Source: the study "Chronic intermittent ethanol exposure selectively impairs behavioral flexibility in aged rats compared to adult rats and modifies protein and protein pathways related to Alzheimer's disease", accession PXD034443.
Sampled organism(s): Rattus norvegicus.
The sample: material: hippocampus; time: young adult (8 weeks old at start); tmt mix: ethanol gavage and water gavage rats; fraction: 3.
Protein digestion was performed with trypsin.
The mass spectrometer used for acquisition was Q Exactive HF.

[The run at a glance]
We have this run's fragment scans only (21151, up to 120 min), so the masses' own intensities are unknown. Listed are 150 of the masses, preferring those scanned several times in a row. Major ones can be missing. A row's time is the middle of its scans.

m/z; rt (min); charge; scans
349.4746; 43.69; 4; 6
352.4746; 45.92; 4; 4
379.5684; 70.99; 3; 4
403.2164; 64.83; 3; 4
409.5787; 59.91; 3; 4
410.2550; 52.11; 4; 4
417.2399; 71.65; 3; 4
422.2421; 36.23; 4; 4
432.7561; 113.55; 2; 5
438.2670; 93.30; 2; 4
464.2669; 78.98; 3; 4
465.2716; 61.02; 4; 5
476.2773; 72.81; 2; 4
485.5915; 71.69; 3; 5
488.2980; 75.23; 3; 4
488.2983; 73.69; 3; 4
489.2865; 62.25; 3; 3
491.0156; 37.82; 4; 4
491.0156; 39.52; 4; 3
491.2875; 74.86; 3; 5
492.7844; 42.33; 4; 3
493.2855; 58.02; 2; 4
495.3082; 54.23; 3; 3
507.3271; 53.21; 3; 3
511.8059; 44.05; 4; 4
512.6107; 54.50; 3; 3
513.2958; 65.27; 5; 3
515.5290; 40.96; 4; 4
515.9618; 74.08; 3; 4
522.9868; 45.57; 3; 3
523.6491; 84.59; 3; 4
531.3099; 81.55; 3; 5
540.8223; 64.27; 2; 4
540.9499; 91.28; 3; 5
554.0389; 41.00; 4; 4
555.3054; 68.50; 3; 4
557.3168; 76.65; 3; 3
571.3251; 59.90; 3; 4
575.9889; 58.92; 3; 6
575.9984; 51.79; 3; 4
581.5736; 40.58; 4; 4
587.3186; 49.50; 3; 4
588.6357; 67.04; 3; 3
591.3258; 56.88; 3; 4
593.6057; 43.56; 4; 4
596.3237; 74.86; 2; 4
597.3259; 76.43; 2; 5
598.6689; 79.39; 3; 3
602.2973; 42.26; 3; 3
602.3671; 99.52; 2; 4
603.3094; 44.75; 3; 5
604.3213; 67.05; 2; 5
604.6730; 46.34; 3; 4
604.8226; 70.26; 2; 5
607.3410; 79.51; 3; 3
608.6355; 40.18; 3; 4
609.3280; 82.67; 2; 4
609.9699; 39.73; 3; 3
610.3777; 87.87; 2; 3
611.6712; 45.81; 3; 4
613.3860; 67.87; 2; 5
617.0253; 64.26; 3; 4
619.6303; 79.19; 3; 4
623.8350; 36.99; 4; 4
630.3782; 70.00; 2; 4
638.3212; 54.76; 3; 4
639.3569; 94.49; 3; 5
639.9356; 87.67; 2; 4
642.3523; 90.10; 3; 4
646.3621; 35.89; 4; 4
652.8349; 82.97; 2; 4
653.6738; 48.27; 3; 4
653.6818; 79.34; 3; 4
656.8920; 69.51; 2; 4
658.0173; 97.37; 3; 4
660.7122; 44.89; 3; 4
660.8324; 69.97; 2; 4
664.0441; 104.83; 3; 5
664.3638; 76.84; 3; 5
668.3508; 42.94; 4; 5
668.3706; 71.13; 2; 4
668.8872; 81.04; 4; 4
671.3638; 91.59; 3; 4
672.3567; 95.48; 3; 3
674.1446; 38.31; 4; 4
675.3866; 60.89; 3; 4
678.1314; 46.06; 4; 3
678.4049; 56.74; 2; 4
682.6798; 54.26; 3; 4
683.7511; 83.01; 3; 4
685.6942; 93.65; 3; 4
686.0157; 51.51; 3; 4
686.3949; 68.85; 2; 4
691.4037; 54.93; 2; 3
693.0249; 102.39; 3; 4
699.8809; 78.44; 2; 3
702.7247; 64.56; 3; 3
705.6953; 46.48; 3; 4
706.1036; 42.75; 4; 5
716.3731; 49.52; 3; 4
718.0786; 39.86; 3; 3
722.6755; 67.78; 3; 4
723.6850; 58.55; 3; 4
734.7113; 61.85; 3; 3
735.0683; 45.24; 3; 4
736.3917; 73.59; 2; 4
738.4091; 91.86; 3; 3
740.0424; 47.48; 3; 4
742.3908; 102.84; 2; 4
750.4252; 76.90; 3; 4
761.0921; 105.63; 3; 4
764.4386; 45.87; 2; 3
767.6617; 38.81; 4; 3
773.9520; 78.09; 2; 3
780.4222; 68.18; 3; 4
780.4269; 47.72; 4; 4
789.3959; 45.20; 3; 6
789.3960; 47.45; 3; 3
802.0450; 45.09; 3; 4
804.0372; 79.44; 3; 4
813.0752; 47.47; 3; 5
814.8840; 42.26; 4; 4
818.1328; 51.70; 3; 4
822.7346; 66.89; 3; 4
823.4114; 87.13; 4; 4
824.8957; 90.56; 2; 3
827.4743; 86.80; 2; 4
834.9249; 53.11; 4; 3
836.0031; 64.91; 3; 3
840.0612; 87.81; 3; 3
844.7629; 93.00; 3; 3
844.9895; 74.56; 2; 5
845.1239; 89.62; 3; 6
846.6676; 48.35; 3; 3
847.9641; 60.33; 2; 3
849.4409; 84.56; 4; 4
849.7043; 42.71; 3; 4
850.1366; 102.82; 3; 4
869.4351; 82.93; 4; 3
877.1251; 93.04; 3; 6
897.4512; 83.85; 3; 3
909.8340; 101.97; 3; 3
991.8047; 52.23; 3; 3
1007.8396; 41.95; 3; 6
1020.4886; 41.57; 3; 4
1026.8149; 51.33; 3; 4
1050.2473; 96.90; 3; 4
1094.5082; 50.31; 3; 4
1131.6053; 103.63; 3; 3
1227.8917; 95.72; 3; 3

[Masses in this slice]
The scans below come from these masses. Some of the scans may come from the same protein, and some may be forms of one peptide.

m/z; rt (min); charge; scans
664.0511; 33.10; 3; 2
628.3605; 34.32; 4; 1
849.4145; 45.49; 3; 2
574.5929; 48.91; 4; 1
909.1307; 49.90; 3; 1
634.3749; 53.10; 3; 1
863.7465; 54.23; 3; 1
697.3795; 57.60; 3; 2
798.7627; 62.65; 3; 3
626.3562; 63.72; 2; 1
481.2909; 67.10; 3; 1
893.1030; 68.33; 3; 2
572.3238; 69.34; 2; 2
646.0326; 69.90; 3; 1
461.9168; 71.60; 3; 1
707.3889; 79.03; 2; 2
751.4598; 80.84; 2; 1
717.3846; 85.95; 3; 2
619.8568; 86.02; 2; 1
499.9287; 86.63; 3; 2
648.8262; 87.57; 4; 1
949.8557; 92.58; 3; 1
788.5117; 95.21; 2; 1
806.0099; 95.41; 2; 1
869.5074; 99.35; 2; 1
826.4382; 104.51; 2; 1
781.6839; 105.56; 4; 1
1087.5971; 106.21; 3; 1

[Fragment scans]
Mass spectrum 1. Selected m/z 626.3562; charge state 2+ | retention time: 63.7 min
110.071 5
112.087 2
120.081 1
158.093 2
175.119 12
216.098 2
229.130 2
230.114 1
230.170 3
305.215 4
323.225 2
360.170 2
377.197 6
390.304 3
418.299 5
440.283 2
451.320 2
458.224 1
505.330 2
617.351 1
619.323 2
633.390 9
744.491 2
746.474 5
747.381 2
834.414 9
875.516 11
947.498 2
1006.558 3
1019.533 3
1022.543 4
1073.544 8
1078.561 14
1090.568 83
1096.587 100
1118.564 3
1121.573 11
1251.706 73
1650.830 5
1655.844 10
Sequence: (tmtpro)-ISQLEMAR
Reliability: very strong
Protein: a variant or close relative of Moesin (Msn, O35763)
Labelled peaks:
- immonium R-NH3, 112.087
- y1-NH3, 158.093
- y1, 175.119
- y2-NH3, 229.130
- cleaved tag, 305.215
- y3-NH3, 360.170
- y3, 377.197
- a1, 390.304
- b1, 418.299
- b2, 505.330
- parent-H2O 2+, 617.351
- y5, 619.323
- b3, 633.390
- b4, 746.474
- y6, 747.381
- y7, 834.414
- b5, 875.516
- b6, 1006.558
- parent, 1251.706

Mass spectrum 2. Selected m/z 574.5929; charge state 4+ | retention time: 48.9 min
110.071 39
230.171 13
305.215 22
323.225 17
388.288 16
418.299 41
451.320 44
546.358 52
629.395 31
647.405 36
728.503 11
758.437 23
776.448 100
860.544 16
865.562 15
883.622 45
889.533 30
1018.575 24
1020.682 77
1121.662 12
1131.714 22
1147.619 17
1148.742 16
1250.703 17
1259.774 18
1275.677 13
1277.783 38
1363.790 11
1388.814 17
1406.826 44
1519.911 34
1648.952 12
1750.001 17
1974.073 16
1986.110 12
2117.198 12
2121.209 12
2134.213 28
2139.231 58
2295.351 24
Sequence: (tmtpro)-LQTELEEQHK(tmtpro)K(tmtpro)
Reliability: very strong
Protein: Family with sequence similarity 184, member A (Fam184a, A0A8I5ZS46)
Labelled peaks:
- immonium H, 110.071
- cleaved tag, 305.215
- b1, 418.299
- y1, 451.320
- b2, 546.358
- b3-H2O, 629.395
- b3, 647.405
- b4-H2O, 758.437
- b4, 776.448
- y2, 883.622
- b5, 889.533
- b6, 1018.575
- y3, 1020.682
- y4-NH3, 1131.714
- b7, 1147.619
- y4, 1148.742
- y5-H2O, 1259.774
- b8, 1275.677
- y5, 1277.783
- y6-H2O, 1388.814
- y6, 1406.826
- y7, 1519.911
- y8, 1648.952
- y9, 1750.001
- parent, 2295.351

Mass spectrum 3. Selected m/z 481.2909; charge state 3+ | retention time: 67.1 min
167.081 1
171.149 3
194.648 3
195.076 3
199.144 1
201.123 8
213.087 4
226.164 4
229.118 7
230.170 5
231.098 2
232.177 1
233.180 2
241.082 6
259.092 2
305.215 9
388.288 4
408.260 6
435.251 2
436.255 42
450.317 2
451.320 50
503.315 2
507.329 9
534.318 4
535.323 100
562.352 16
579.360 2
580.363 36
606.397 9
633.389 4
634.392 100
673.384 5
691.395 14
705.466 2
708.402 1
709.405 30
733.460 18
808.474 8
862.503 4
Sequence: (tmtpro)-MVVVEEK(tmtpro)
Reliability: very strong
Protein: Sodium-coupled neutral amino acid transporter 3 (Slc38a3, Q9JHZ9)
Labelled peaks:
- internal VV-CO, 171.149
- internal VV, 199.144
- internal VE-CO, 201.123
- y1 2+, 226.164
- internal VE, 229.118
- internal EE-CO, 231.098
- internal EE-H2O, 241.082
- internal EE, 259.092
- cleaved tag, 305.215
- a1, 408.260
- b1, 436.255
- y1, 451.320
- a2, 507.329
- b2, 535.323
- y2-H2O, 562.352
- y2, 580.363
- a3, 606.397
- b3, 634.392
- y3-H2O, 691.395
- a4, 705.466
- y3, 709.405
- b4, 733.460
- y4, 808.474
- b5, 862.503

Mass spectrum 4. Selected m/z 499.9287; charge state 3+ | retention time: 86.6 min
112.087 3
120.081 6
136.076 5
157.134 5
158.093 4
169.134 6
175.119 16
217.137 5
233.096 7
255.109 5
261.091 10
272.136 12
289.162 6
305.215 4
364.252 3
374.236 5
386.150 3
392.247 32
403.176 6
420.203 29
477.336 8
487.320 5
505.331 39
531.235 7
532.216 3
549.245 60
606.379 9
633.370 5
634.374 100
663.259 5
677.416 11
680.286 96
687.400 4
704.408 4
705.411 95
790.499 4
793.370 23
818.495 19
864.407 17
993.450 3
Sequence: (tmtpro)-SIEALMEMNR
Reliability: very strong
Protein: Disks large homolog 3 (Dlg3, Q62936)
Labelled peaks:
- immonium R-NH3, 112.087
- y1-NH3, 158.093
- y1, 175.119
- internal ME-CO, 233.096
- internal ME, 261.091
- y2-NH3, 272.136
- y2, 289.162
- cleaved tag, 305.215
- a1, 364.252
- b1, 392.247
- y3-NH3, 403.176
- y3, 420.203
- a2, 477.336
- b2-H2O, 487.320
- b2, 505.331
- y4-H2O, 531.235
- y4-NH3, 532.216
- y4, 549.245
- a3, 606.379
- b3, 634.374
- y5-NH3, 663.259
- a4, 677.416
- y5, 680.286
- b4-H2O, 687.400
- b4, 705.411
- a5, 790.499
- y6, 793.370
- b5, 818.495
- y7, 864.407
- y8, 993.450

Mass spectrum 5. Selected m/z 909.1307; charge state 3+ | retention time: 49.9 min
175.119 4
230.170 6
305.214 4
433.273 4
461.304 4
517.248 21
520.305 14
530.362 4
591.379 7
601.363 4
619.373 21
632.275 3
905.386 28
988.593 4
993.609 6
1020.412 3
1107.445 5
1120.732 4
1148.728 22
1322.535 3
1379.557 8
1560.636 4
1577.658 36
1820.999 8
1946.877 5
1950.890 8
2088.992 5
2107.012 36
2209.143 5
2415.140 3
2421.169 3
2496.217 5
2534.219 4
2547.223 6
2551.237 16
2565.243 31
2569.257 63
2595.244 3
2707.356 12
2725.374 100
Sequence: (tmtpro)-GASVPK(tmtpro)PTGSQSDSWDNNNR
Reliability: very strong
Protein: Trinucleotide repeat containing adaptor 6B (Tnrc6b, A0A0G2K6R0)
Labelled peaks:
- y1, 175.119
- cleaved tag, 305.214
- b2, 433.273
- y4, 517.248
- b3, 520.305
- internal PK(tmtpro), 530.362
- a4, 591.379
- b4-H2O, 601.363
- b4, 619.373
- y5, 632.275
- y7, 905.386
- y8, 1020.412
- y9, 1107.445
- a6, 1120.732
- b6, 1148.728
- y11, 1322.535
- y12, 1379.557
- y14-NH3, 1560.636
- y14, 1577.658
- b13, 1820.999
- y16-H2O, 2088.992
- y16, 2107.012
- b16, 2209.143
- b19-NH3, 2534.219
- parent, 2725.374

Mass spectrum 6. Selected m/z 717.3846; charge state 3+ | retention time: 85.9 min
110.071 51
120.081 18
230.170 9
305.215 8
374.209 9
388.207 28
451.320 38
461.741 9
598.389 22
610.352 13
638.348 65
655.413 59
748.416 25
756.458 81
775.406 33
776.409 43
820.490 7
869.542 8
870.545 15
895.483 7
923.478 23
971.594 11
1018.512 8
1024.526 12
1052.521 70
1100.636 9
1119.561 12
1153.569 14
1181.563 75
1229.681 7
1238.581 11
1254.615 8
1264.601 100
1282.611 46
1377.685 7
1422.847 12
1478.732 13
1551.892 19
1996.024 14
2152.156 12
Sequence: (tmtpro)-EGFHFEETLTGFK(tmtpro)
Reliability: very strong
Protein: Phosphoglucomutase 2 (Pgm2, F7FLB2)
Labelled peaks:
- immonium H, 110.071
- immonium F, 120.081
- cleaved tag, 305.215
- b4 2+, 388.207
- y1, 451.320
- b5 2+, 461.741
- y2, 598.389
- a3, 610.352
- b3, 638.348
- y3, 655.413
- y4, 756.458
- b4, 775.406
- y5, 869.542

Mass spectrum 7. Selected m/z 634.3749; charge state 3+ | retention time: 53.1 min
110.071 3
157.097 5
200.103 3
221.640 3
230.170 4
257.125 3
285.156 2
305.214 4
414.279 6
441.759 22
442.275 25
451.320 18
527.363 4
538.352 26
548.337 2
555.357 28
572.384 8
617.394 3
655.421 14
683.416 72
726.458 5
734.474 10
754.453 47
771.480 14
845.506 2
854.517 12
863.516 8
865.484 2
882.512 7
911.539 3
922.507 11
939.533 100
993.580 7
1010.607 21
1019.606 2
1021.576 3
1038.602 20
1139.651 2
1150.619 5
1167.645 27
Sequence: (tmtpro)-HLQAQGVEVPSK(tmtpro)
Reliability: very strong
Protein: Eukaryotic translation initiation factor 5B (Eif5b, B2GUV7)
Labelled peaks:
- immonium H, 110.071
- internal GV, 157.097
- internal QA, 200.103
- b1 2+, 221.640
- internal AQG, 257.125
- internal QGV, 285.156
- cleaved tag, 305.214
- a1, 414.279
- b5 2+, 441.759
- b1, 442.275
- y1, 451.320
- a2, 527.363
- y2, 538.352
- b2, 555.357
- y3-H2O, 617.394
- a3, 655.421
- b3, 683.416
- a4, 726.458
- y4, 734.474
- b4, 754.453
- y5-H2O, 845.506
- a5, 854.517
- y5, 863.516
- b5-NH3, 865.484
- b5, 882.512
- a6, 911.539
- b6-NH3, 922.507
- b6, 939.533
- a7, 1010.607
- y7, 1019.606
- b7-NH3, 1021.576
- b7, 1038.602
- a8, 1139.651
- b8-NH3, 1150.619
- b8, 1167.645

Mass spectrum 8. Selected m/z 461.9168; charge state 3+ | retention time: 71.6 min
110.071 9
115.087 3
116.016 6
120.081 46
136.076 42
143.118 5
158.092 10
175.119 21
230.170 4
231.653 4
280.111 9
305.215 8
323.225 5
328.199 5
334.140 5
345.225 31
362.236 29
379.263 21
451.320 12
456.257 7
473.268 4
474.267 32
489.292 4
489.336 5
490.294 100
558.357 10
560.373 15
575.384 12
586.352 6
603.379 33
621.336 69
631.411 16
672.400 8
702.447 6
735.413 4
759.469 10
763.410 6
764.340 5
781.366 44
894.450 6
Sequence: (tmtpro)-GQLC(cam)FEGLR
Reliability: very strong
Protein: Plectin (Plec, P30427)
Labelled peaks:
- immonium F, 120.081
- y1-NH3, 158.092
- y1, 175.119
- cleaved tag, 305.215
- y3-NH3, 328.199
- internal FEG, 334.140
- y3, 345.225
- b1, 362.236
- y4-H2O, 456.257
- b2-NH3, 473.268
- y4, 474.267
- b2, 490.294
- a3, 575.384
- b3-NH3, 586.352
- b3, 603.379
- y5, 621.336
- a4, 735.413
- b4, 763.410
- y6-NH3, 764.340
- y6, 781.366
- y7, 894.450

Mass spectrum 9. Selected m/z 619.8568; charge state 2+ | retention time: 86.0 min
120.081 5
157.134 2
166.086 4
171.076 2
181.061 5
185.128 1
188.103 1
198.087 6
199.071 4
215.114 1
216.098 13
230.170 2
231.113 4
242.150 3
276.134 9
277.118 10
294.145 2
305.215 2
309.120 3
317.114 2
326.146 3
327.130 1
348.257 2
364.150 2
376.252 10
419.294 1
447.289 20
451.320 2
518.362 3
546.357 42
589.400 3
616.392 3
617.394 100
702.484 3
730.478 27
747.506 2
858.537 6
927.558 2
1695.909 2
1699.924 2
Sequence: (tmtpro)-AAVAIQSQF
Reliability: very strong
Protein: Calmodulin regulator protein PCP4 (Pcp4, P63055)
Labelled peaks:
- immonium F, 120.081
- internal AI-CO, 157.134
- y1, 166.086
- internal AI, 185.128
- internal QS-CO, 188.103
- internal QS-H2O, 198.087
- internal QS, 216.098
- internal IQ, 242.150
- y2-H2O, 276.134
- y2-NH3, 277.118
- y2, 294.145
- cleaved tag, 305.215
- a1, 348.257
- y3-NH3, 364.150
- b1, 376.252
- a2, 419.294
- b2, 447.289
- a3, 518.362
- b3, 546.357
- a4, 589.400
- b4, 617.394
- a5, 702.484
- b5, 730.478
- b6, 858.537
- b7-H2O, 927.558

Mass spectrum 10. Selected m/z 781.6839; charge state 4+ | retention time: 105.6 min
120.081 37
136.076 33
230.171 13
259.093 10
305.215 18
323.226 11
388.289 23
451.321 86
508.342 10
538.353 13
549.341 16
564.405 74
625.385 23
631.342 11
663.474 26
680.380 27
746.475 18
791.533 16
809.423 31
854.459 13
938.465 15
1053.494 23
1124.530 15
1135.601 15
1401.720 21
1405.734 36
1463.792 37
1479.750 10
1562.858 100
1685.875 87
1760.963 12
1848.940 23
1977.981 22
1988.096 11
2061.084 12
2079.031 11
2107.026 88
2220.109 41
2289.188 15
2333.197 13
Sequence: (tmtpro)-MLMEEDAEK(tmtpro)YEELLQVIK(tmtpro)
Reliability: very strong
Protein: NADPH-dependent 3-demethoxyubiquinone 3-hydroxylase, mitochondrial (Coq7, Q63619)
Labelled peaks:
- immonium Y, 136.076
- internal EE, 259.093
- cleaved tag, 305.215
- y1, 451.321
- b2, 549.341
- y2, 564.405
- y3, 663.474
- b3, 680.380
- y4, 791.533
- b4, 809.423
- internal EK(tmtpro)YE, 854.459
- b5, 938.465
- b6, 1053.494
- b7, 1124.530
- b9, 1685.875
- b10, 1848.940
- b11, 1977.981
- a12, 2079.031
- b12, 2107.026
- b13, 2220.109
- b14, 2333.197

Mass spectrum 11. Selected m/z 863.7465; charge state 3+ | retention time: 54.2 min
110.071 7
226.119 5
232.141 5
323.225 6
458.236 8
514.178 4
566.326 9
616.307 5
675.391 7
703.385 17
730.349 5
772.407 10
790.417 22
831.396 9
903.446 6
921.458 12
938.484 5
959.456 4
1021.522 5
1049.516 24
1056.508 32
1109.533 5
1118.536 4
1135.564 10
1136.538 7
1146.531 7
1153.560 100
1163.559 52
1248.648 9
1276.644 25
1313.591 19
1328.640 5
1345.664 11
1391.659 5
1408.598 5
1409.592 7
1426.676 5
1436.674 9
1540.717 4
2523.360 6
Sequence: (tmtpro)-NFHSMQNLC(cam)PPQTNGTPEGR
Reliability: very strong
Protein: ProSAPiP1 protein, isoform CRA_a (Prosapip1, A6HQA3)
Labelled peaks:
- immonium H, 110.071
- internal PQ, 226.119
- y2, 232.141
- y4, 458.236
- b2, 566.326
- y6, 616.307
- a3, 675.391
- b3, 703.385
- y7, 730.349
- b4-H2O, 772.407
- b4, 790.417
- y8, 831.396
- b5-H2O, 903.446
- b5, 921.458
- y9, 959.456
- a6, 1021.522
- b6, 1049.516
- y10, 1056.508
- a7, 1135.564
- y11-NH3, 1136.538
- b7-NH3, 1146.531
- y11, 1153.560
- b7, 1163.559
- a8, 1248.648
- b8, 1276.644
- y12, 1313.591
- y13, 1426.676
- b9, 1436.674
- y14, 1540.717

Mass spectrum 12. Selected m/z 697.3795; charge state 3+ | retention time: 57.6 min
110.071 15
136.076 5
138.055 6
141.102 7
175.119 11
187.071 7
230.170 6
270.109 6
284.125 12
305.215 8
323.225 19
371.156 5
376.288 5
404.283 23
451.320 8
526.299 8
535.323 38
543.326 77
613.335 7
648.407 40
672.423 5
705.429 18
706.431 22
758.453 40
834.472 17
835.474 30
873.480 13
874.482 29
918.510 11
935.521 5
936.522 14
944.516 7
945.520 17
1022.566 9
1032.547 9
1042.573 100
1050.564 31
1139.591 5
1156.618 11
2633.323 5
Sequence: unidentified

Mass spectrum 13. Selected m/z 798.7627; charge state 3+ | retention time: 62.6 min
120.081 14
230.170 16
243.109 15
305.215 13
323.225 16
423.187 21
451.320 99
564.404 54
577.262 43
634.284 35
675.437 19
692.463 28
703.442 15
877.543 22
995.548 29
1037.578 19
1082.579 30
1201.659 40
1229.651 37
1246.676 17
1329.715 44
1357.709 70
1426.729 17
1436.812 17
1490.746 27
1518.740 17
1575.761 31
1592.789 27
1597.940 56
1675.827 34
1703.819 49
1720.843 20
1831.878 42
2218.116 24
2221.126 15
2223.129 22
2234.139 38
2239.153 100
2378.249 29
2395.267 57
Sequence: (tmtpro)-RLEYESFQC(cam)GQQIK(tmtpro)
Reliability: very strong
Protein: Protein GOLM2 (Golm2, D3ZW58)
Labelled peaks:
- immonium F, 120.081
- cleaved tag, 305.215
- y1, 451.320
- y2, 564.404
- y3, 692.463
- b3, 703.442
- y5, 877.543
- b5, 995.548
- y6, 1037.578
- b6, 1082.579
- a7, 1201.659
- b7, 1229.651
- a8, 1329.715
- b8, 1357.709

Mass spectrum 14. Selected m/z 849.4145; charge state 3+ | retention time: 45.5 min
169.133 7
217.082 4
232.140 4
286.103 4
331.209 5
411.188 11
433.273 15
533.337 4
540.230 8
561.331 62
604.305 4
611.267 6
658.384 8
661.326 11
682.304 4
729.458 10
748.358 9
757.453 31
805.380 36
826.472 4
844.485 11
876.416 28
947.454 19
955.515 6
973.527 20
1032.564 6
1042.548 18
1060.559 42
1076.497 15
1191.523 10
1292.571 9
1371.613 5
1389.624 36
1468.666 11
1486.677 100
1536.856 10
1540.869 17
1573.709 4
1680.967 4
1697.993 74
Sequence: (tmtpro)-QQPVSESPPTDEAAGSGGSEVGR
Reliability: very strong
Protein: Eukaryotic translation initiation factor 3 subunit B (Eif3b, Q4G061)
Labelled peaks:
- internal SE, 217.082
- y2, 232.140
- y3, 331.209
- internal ESPP, 411.188
- b1, 433.273
- a2, 533.337
- internal PPTDE, 540.230
- b2, 561.331
- y6, 604.305
- internal PPTDEA, 611.267
- b3, 658.384
- y7, 661.326
- a4, 729.458
- y8, 748.358
- b4, 757.453
- y9, 805.380
- b5-H2O, 826.472
- b5, 844.485
- y10, 876.416
- y11, 947.454
- b6-H2O, 955.515
- b6, 973.527
- a7, 1032.564
- b7-H2O, 1042.548
- b7, 1060.559
- y12, 1076.497
- y13, 1191.523
- y14, 1292.571
- y15-H2O, 1371.613
- y15, 1389.624
- y16-H2O, 1468.666
- y16, 1486.677
- y17, 1573.709

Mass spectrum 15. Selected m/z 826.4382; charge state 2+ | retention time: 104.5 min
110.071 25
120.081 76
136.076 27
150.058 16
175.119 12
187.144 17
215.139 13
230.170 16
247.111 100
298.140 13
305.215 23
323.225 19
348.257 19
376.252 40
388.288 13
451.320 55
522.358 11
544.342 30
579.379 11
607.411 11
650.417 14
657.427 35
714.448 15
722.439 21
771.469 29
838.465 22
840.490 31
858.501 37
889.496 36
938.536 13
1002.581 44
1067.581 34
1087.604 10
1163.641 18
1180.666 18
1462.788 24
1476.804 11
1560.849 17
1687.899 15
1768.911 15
Sequence: (tmtpro)-APALGGSFTGLEPM
Reliability: very strong
Protein: Acyl-coenzyme A thioesterase 1 (Acot1, O88267) (or a close relative)
Labelled peaks:
- immonium F, 120.081
- y1, 150.058
- y2, 247.111
- cleaved tag, 305.215
- a1, 348.257
- b1, 376.252
- b3, 544.342
- b4, 657.427
- b5, 714.448
- b6, 771.469
- b7-H2O, 840.490
- b7, 858.501
- b10, 1163.641

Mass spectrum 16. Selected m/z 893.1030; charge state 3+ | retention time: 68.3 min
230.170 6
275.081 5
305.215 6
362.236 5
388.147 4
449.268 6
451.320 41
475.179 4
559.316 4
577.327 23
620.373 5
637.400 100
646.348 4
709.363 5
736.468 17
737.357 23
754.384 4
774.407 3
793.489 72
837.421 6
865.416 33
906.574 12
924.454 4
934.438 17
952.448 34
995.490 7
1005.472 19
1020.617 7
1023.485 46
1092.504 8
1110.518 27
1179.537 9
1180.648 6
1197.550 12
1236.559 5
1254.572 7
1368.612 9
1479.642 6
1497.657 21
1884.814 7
Sequence: (tmtpro)-GSQC(cam)QSASSGNEC(cam)NLGVWK(tmtpro)
Reliability: very strong
Protein: Trinucleotide repeat containing adaptor 6B (Tnrc6b, A0A0G2K6R0)
Labelled peaks:
- internal C(cam)N, 275.081
- cleaved tag, 305.215
- b1, 362.236
- internal SGNE, 388.147
- b2, 449.268
- y1, 451.320
- b3-H2O, 559.316
- b3, 577.327
- y2-NH3, 620.373
- y2, 637.400
- y8-H2O 2+, 646.348
- a4, 709.363
- y3, 736.468
- b4, 737.357
- y4, 793.489
- a5, 837.421
- b5, 865.416
- y5, 906.574
- a6, 924.454
- b6-H2O, 934.438
- b6, 952.448
- a7, 995.490
- b7-H2O, 1005.472
- y6, 1020.617
- b7, 1023.485
- b8-H2O, 1092.504
- b8, 1110.518
- b9-H2O, 1179.537
- y7, 1180.648
- b9, 1197.550
- b10-H2O, 1236.559
- b10, 1254.572
- b11, 1368.612
- b12-H2O, 1479.642
- b12, 1497.657
- b15, 1884.814

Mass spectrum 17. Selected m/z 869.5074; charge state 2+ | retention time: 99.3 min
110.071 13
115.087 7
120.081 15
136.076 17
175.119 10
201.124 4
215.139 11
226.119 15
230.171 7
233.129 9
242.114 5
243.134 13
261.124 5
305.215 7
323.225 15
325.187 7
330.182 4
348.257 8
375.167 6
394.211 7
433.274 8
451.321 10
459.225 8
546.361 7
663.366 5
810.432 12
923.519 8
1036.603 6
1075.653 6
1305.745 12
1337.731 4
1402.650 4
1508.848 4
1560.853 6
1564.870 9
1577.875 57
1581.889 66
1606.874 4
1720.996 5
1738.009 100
Sequence: (tmtpro)-QTEFIITAEILR
Reliability: very strong
Protein: Tuberin (Tsc2, P49816)
Labelled peaks:
- immonium F, 120.081
- y1, 175.119
- cleaved tag, 305.215
- b1, 433.274
- b3, 663.366
- b4, 810.432
- b5, 923.519
- b6, 1036.603
- y9, 1075.653
- y11, 1305.745
- b9, 1337.731
- parent, 1738.009

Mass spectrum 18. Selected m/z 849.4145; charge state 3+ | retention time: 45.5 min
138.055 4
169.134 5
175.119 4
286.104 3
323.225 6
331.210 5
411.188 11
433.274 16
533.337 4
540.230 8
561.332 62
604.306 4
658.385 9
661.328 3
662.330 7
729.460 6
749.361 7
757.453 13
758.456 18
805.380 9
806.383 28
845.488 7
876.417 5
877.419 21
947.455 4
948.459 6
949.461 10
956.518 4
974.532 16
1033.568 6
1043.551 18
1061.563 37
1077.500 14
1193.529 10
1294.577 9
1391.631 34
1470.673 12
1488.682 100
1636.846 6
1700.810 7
The same precursor as scan 14 and at about the same time. Shared peaks include scan 14's b3, b4, y3, y6, y7, y9, y10 and y11.
Sequence: (tmtpro)-QQPVSESPPTDEAAGSGGSEVGR
Reliability: very strong
Protein: Eukaryotic translation initiation factor 3 subunit B (Eif3b, Q4G061)
Labelled peaks:
- y1, 175.119
- y3, 331.210
- internal ESPP, 411.188
- b1, 433.274
- a2, 533.337
- internal PPTDE, 540.230
- b2, 561.332
- y6, 604.306
- b3, 658.385
- y7, 661.328
- a4, 729.460
- b4, 757.453
- y9, 805.380
- y10, 876.417
- y11, 947.455

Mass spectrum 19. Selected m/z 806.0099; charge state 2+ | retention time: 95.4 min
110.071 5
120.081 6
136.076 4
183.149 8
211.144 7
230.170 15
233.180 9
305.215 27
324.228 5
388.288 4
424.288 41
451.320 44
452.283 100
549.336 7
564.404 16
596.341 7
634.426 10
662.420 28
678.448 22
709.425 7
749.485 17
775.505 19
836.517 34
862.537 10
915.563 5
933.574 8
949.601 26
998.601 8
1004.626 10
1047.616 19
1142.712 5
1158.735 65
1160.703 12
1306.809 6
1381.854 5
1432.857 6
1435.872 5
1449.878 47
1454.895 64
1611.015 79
Sequence: (tmtpro)-FPILSANIK(tmtpro)
Reliability: very strong
Protein: 5'-nucleotidase (Nt5e, P21588)
Labelled peaks:
- immonium F, 120.081
- internal PI-CO, 183.149
- internal PI, 211.144
- cleaved tag, 305.215
- internal PIL, 324.228
- a1, 424.288
- y1, 451.320
- b1, 452.283
- b2, 549.336
- y2, 564.404
- internal PILSAN, 596.341
- a3, 634.426
- b3, 662.420
- y3, 678.448
- y4, 749.485
- b4, 775.505
- y5, 836.517
- b5, 862.537
- b6-H2O, 915.563
- b6, 933.574
- y6, 949.601
- b7, 1047.616
- y8-NH3, 1142.712
- b8, 1160.703
- parent, 1611.015

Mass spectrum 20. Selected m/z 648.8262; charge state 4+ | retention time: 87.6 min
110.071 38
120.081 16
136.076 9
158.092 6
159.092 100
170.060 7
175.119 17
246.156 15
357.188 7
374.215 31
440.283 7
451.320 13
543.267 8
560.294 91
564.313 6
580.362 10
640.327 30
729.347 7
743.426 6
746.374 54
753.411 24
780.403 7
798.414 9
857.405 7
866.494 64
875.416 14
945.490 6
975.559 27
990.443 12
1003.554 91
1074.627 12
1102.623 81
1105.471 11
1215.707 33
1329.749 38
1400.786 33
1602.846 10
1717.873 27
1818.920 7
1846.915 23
Sequence: (tmtpro)-YGDILHVINASDDEWWQAR
Reliability: very strong
Protein: Disks large homolog 3 (Dlg3, Q62936) (or a close relative)
Labelled peaks:
- immonium H, 110.071
- immonium Y, 136.076
- y1-NH3, 158.092
- immonium W, 159.092
- y1, 175.119
- y2, 246.156
- y3-NH3, 357.188
- y3, 374.215
- a1, 440.283
- y4-NH3, 543.267
- y4, 560.294
- b3, 640.327
- y5-NH3, 729.347
- y5, 746.374
- b4, 753.411
- y6-H2O, 857.405
- b5, 866.494
- y6, 875.416
- a6, 975.559
- y7, 990.443
- b6, 1003.554
- a7, 1074.627
- b7, 1102.623
- y8, 1105.471
- b8, 1215.707
- b9, 1329.749
- b10, 1400.786
- b12, 1602.846
- b13, 1717.873
- a14, 1818.920
- b14, 1846.915

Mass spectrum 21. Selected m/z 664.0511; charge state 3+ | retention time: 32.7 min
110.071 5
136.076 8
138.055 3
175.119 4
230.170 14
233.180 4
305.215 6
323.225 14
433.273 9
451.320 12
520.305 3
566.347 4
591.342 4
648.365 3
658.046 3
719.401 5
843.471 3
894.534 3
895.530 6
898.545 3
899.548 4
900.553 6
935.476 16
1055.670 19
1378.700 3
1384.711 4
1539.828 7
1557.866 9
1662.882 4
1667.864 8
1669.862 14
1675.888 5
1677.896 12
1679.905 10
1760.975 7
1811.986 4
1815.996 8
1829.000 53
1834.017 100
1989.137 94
Sequence: (tmtpro)-QSAGATN(deam)GK(tmtpro)DK(tmtpro)
Reliability: very strong
Protein: Calmodulin regulator protein PCP4 (Pcp4, P63055)
Labelled peaks:
- cleaved tag, 305.215
- b1, 433.273
- y1, 451.320
- b2, 520.305
- y2, 566.347
- b3, 591.342
- b4, 648.365
- parent-H2O 3+, 658.046
- b5, 719.401
- b7, 935.476
- y4, 1055.670
- b10, 1539.828
- y10, 1557.866

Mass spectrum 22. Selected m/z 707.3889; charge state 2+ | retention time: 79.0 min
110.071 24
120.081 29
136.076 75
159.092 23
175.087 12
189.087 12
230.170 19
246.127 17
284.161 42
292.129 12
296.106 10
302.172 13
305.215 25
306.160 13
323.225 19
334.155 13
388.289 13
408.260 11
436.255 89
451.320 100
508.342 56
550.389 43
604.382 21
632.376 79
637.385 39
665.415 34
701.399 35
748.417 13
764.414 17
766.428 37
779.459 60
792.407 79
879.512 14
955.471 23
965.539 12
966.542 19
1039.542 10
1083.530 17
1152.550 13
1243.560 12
Sequence: TSIFWNDVK(tmtpro)
Reliability: very strong
Protein: Eukaryotic translation initiation factor 3 subunit B (Eif3b, Q4G061)
Labelled peaks:
- immonium F, 120.081
- immonium W, 159.092
- b2, 189.087
- b3-H2O, 284.161
- b3, 302.172
- cleaved tag, 305.215
- y1, 451.320
- y2, 550.389
- y3, 665.415
- y4, 779.459
- y5, 965.539

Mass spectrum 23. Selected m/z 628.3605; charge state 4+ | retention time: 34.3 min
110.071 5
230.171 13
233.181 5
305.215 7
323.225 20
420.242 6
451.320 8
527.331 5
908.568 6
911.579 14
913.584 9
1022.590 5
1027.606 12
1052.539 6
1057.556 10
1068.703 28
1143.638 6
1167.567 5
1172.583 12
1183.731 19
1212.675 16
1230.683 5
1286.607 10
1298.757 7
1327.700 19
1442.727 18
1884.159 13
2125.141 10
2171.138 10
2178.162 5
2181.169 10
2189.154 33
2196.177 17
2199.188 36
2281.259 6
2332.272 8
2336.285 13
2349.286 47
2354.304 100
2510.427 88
Sequence: (tmtpro)-DK(tmtpro)TSGDN(deam)DGQK(tmtpro)K(tmtpro)
Reliability: strong
Protein: Calmodulin regulator protein PCP4 (Pcp4, P63055)
Labelled peaks:
- cleaved tag, 305.215
- b1, 420.242
- y1, 451.320
- y4, 1068.703
- y5, 1183.731
- b6, 1212.675
- y6, 1298.757
- b7, 1327.700
- b8, 1442.727
- parent, 2510.427

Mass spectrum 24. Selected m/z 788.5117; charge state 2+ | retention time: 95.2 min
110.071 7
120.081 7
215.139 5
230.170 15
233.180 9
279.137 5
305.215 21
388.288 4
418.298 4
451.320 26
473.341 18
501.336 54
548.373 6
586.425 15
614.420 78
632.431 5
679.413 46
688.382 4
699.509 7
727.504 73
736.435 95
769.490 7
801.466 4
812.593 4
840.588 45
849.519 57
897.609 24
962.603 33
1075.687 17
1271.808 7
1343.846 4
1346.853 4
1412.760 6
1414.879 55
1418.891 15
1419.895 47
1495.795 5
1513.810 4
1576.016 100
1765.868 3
Sequence: (tmtpro)-PVIILGPMK(tmtpro)
Reliability: very strong
Protein: Disks large homolog 3 (Dlg3, Q62936) (or a close relative)
Labelled peaks:
- cleaved tag, 305.215
- y1, 451.320
- a2, 473.341
- b2, 501.336
- a3, 586.425
- b3, 614.420
- y3, 679.413
- a4, 699.509
- b4, 727.504
- y4, 736.435
- a5, 812.593
- b5, 840.588
- y5, 849.519
- b6, 897.609
- y6, 962.603
- y7, 1075.687
- parent, 1576.016

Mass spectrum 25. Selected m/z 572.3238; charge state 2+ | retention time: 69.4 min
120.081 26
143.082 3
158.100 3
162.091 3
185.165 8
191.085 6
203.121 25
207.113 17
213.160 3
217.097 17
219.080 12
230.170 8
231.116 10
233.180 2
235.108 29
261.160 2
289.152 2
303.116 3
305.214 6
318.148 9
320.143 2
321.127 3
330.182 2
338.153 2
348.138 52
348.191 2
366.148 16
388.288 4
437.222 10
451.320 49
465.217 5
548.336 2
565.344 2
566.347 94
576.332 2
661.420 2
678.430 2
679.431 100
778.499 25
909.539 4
Sequence: FSMVIDK(tmtpro)
Reliability: very strong
Protein: Peroxiredoxin-5, mitochondrial (Prdx5, Q9R063)
Labelled peaks:
- immonium F, 120.081
- internal VI-CO, 185.165
- internal SM-CO, 191.085
- internal MV-CO, 203.121
- a2, 207.113
- internal VI, 213.160
- b2-H2O, 217.097
- internal SM, 219.080
- internal MV, 231.116
- b2, 235.108
- cleaved tag, 305.214
- internal SMV, 318.148
- a3, 338.153
- b3-H2O, 348.138
- b3, 366.148
- a4, 437.222
- y1, 451.320
- b4, 465.217
- y2-H2O, 548.336
- y2, 566.347
- y3-H2O, 661.420
- y3, 679.431
- y4, 778.499
- y5, 909.539

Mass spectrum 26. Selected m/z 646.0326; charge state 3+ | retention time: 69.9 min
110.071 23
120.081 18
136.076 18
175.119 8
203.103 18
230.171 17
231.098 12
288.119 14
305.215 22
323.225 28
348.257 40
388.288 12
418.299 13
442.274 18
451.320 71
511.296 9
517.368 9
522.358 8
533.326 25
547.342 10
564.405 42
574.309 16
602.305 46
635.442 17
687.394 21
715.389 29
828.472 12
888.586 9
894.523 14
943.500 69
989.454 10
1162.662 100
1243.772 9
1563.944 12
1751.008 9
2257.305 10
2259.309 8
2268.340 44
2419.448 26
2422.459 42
Sequence: (tmtpro)-HC(cam)ILDVSGN(deam)AIK(tmtpro)
Reliability: strong
Protein: Disks large homolog 3 (Dlg3, Q62936) (or a close relative)
Labelled peaks:
- immonium H, 110.071
- cleaved tag, 305.215
- b1, 442.274
- y1, 451.320
- y2, 564.405
- a2, 574.309
- b2, 602.305
- y3, 635.442
- a3, 687.394
- b3, 715.389
- b4, 828.472
- y6, 894.523
- b5, 943.500

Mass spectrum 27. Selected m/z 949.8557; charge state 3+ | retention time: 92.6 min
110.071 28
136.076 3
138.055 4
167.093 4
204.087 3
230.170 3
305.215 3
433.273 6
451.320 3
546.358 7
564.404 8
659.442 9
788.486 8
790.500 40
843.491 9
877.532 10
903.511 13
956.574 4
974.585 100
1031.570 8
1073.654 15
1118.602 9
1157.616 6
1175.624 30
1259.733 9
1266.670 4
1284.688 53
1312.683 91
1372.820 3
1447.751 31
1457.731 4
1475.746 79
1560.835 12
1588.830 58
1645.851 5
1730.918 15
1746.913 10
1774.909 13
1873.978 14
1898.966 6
Sequence: (tmtpro)-QIIEDQSGHYIWVPSPEK(tmtpro)L
Reliability: very strong
Protein: Disks large homolog 3 (Dlg3, Q62936)
Labelled peaks:
- immonium H, 110.071
- immonium Y, 136.076
- cleaved tag, 305.215
- b1, 433.273
- b2, 546.358
- y2, 564.404
- b3, 659.442
- b4, 788.486
- y4, 790.500
- internal PSPEK(tmtpro), 843.491
- y5, 877.532
- b5, 903.511
- y6-H2O, 956.574
- y6, 974.585
- b6, 1031.570
- y7, 1073.654
- b7, 1118.602
- b8-H2O, 1157.616
- b8, 1175.624
- y8, 1259.733
- a9, 1284.688
- b9, 1312.683
- y9, 1372.820
- a10, 1447.751
- b10-H2O, 1457.731
- b10, 1475.746
- a11, 1560.835
- b11, 1588.830
- a12, 1746.913
- b12, 1774.909
- b13, 1873.978

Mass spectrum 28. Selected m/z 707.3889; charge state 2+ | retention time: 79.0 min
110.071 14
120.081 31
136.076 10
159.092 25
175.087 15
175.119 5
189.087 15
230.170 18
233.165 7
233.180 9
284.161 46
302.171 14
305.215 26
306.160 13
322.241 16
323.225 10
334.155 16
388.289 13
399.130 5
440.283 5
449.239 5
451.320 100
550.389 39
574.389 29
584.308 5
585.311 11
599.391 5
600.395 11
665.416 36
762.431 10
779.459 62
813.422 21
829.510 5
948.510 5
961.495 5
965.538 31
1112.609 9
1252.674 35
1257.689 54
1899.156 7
Same precursor as scan 22 and at about the same time. The peaks in common include that scan's b2, b3, y1, y2, y3, y4 and y5.
Sequence: TSIFWNDVK(tmtpro)
Reliability: very strong
Protein: Eukaryotic translation initiation factor 3 subunit B (Eif3b, Q4G061)
Labelled peaks:
- immonium F, 120.081
- immonium W, 159.092
- b2, 189.087
- b3-H2O, 284.161
- b3, 302.171
- cleaved tag, 305.215
- internal FW-CO, 306.160
- internal FW, 334.155
- b4, 449.239
- y1, 451.320
- y2, 550.389
- y3, 665.416
- y4-NH3, 762.431
- y4, 779.459
- y5-NH3, 948.510
- y5, 965.538
- y6, 1112.609

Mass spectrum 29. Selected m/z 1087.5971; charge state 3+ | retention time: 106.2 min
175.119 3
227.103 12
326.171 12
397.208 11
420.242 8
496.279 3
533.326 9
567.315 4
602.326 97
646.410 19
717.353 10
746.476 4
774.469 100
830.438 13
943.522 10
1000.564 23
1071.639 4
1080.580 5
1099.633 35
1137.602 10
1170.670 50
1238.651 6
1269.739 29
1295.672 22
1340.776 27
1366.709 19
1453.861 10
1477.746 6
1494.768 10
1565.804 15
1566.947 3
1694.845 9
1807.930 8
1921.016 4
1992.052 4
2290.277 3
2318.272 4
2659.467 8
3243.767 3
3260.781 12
Sequence: (tmtpro)-DLLQPEVAVALLEAQAGTGHIIDPATSAR
Reliability: very strong
Protein: Plectin (Plec, P30427)
Labelled peaks:
- y1, 175.119
- internal PE, 227.103
- internal PEV, 326.171
- internal PEVA, 397.208
- b1, 420.242
- internal PEVAV, 496.279
- b2, 533.326
- internal PEVAVA, 567.315
- y6, 602.326
- b3, 646.410
- y7, 717.353
- a4, 746.476
- b4, 774.469
- y8, 830.438
- y9, 943.522
- b6, 1000.564
- a7, 1071.639
- y10, 1080.580
- b7, 1099.633
- y11, 1137.602
- b8, 1170.670
- y12, 1238.651
- b9, 1269.739
- y13, 1295.672
- b10, 1340.776
- y14, 1366.709
- b11, 1453.861
- y15-NH3, 1477.746
- y15, 1494.768
- y16, 1565.804
- b12, 1566.947
- y17, 1694.845
- y18, 1807.930
- y19, 1921.016
- y20, 1992.052
- a20, 2290.277
- b20, 2318.272
- b23, 2659.467
- parent, 3260.781

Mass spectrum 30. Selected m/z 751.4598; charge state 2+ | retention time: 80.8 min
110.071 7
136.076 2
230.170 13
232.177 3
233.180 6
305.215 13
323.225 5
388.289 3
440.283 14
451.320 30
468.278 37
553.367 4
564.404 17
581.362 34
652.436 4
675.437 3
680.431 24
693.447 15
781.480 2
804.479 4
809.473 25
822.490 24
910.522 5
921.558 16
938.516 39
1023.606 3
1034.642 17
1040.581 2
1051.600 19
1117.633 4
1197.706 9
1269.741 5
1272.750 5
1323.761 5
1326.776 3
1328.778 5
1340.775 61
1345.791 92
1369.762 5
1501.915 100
Sequence: (tmtpro)-YLVEEIK(tmtpro)
Reliability: very strong
Protein: Cysteine sulfinic acid decarboxylase (Csad, Q64611)
Labelled peaks:
- immonium Y, 136.076
- cleaved tag, 305.215
- a1, 440.283
- y1, 451.320
- b1, 468.278
- a2, 553.367
- y2, 564.404
- b2, 581.362
- a3, 652.436
- y3-H2O, 675.437
- b3, 680.431
- y3, 693.447
- a4, 781.480
- y4-H2O, 804.479
- b4, 809.473
- y4, 822.490
- a5, 910.522
- y5, 921.558
- b5, 938.516
- a6, 1023.606
- y6, 1034.642
- b6, 1051.600
- parent, 1501.915

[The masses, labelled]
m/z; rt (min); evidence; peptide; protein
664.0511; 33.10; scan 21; (tmtpro)-QSAGATN(deam)GK(tmtpro)DK(tmtpro); Pcp4
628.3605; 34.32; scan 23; (tmtpro)-DK(tmtpro)TSGDN(deam)DGQK(tmtpro)K(tmtpro); Pcp4
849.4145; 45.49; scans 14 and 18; (tmtpro)-QQPVSESPPTDEAAGSGGSEVGR; Eif3b
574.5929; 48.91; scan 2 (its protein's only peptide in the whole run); (tmtpro)-LQTELEEQHK(tmtpro)K(tmtpro); Fam184a (rests on one peptide)
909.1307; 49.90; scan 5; (tmtpro)-GASVPK(tmtpro)PTGSQSDSWDNNNR; Tnrc6b
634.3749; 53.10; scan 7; (tmtpro)-HLQAQGVEVPSK(tmtpro); Eif5b
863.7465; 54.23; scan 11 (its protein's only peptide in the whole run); (tmtpro)-NFHSMQNLC(cam)PPQTNGTPEGR; Prosapip1 (rests on one peptide)
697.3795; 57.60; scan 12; not assigned; -
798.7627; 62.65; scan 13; (tmtpro)-RLEYESFQC(cam)GQQIK(tmtpro); Golm2
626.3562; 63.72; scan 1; (tmtpro)-ISQLEMAR; a variant or close relative of Msn
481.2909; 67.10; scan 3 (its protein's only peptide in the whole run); (tmtpro)-MVVVEEK(tmtpro); Slc38a3 (rests on one peptide)
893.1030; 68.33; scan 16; (tmtpro)-GSQC(cam)QSASSGNEC(cam)NLGVWK(tmtpro); Tnrc6b
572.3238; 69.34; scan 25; FSMVIDK(tmtpro); Prdx5
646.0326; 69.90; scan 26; (tmtpro)-HC(cam)ILDVSGN(deam)AIK(tmtpro); Dlg3 (or a close relative)
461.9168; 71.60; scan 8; (tmtpro)-GQLC(cam)FEGLR; Plec
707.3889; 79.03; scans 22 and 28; TSIFWNDVK(tmtpro); Eif3b
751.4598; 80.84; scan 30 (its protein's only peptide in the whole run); (tmtpro)-YLVEEIK(tmtpro); Csad (rests on one peptide)
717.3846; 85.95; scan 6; (tmtpro)-EGFHFEETLTGFK(tmtpro); Pgm2
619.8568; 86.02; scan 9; (tmtpro)-AAVAIQSQF; Pcp4
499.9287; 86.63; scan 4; (tmtpro)-SIEALMEMNR; Dlg3
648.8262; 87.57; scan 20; (tmtpro)-YGDILHVINASDDEWWQAR; Dlg3 (or a close relative)
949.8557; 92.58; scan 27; (tmtpro)-QIIEDQSGHYIWVPSPEK(tmtpro)L; Dlg3
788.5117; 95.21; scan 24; (tmtpro)-PVIILGPMK(tmtpro); Dlg3 (or a close relative)
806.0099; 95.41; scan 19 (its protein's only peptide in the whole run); (tmtpro)-FPILSANIK(tmtpro); Nt5e (rests on one peptide)
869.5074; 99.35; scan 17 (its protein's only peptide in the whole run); (tmtpro)-QTEFIITAEILR; Tsc2 (rests on one peptide)
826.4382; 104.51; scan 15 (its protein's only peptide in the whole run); (tmtpro)-APALGGSFTGLEPM; Acot1 (or a close relative) (rests on one peptide)
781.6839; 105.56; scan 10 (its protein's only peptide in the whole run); (tmtpro)-MLMEEDAEK(tmtpro)YEELLQVIK(tmtpro); Coq7 (rests on one peptide)
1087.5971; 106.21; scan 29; (tmtpro)-DLLQPEVAVALLEAQAGTGHIIDPATSAR; Plec

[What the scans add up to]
- Scans 4, 20, 24, 26 and 27: 5 peptides of Disks large homolog 3 (Dlg3, Q62936). These scans cover residues 547-565, 661-669, 750-761, 779-788 and 831-849 of its 849 residues. 3 of the peptides could also come from a close relative.
- Scans 5 and 16: 2 peptides of Trinucleotide repeat containing adaptor 6B (Tnrc6b, A0A0G2K6R0). These scans cover residues 278-296 and 495-514 of its 1875 residues.
- Scans 8 and 29: 2 peptides of Plectin (Plec, P30427). These scans cover residues 3110-3118 and 3187-3215 of its 4687 residues.
- Scans 9, 21 and 23: 3 peptides of Calmodulin regulator protein PCP4 (Pcp4, P63055). These scans cover residues 5-25 and 42-50 of its 62 residues.
- Scans 14, 18, 22 and 28: 2 peptides of Eukaryotic translation initiation factor 3 subunit B (Eif3b, Q4G061). These scans cover residues 22-44 and 299-307 of its 797 residues.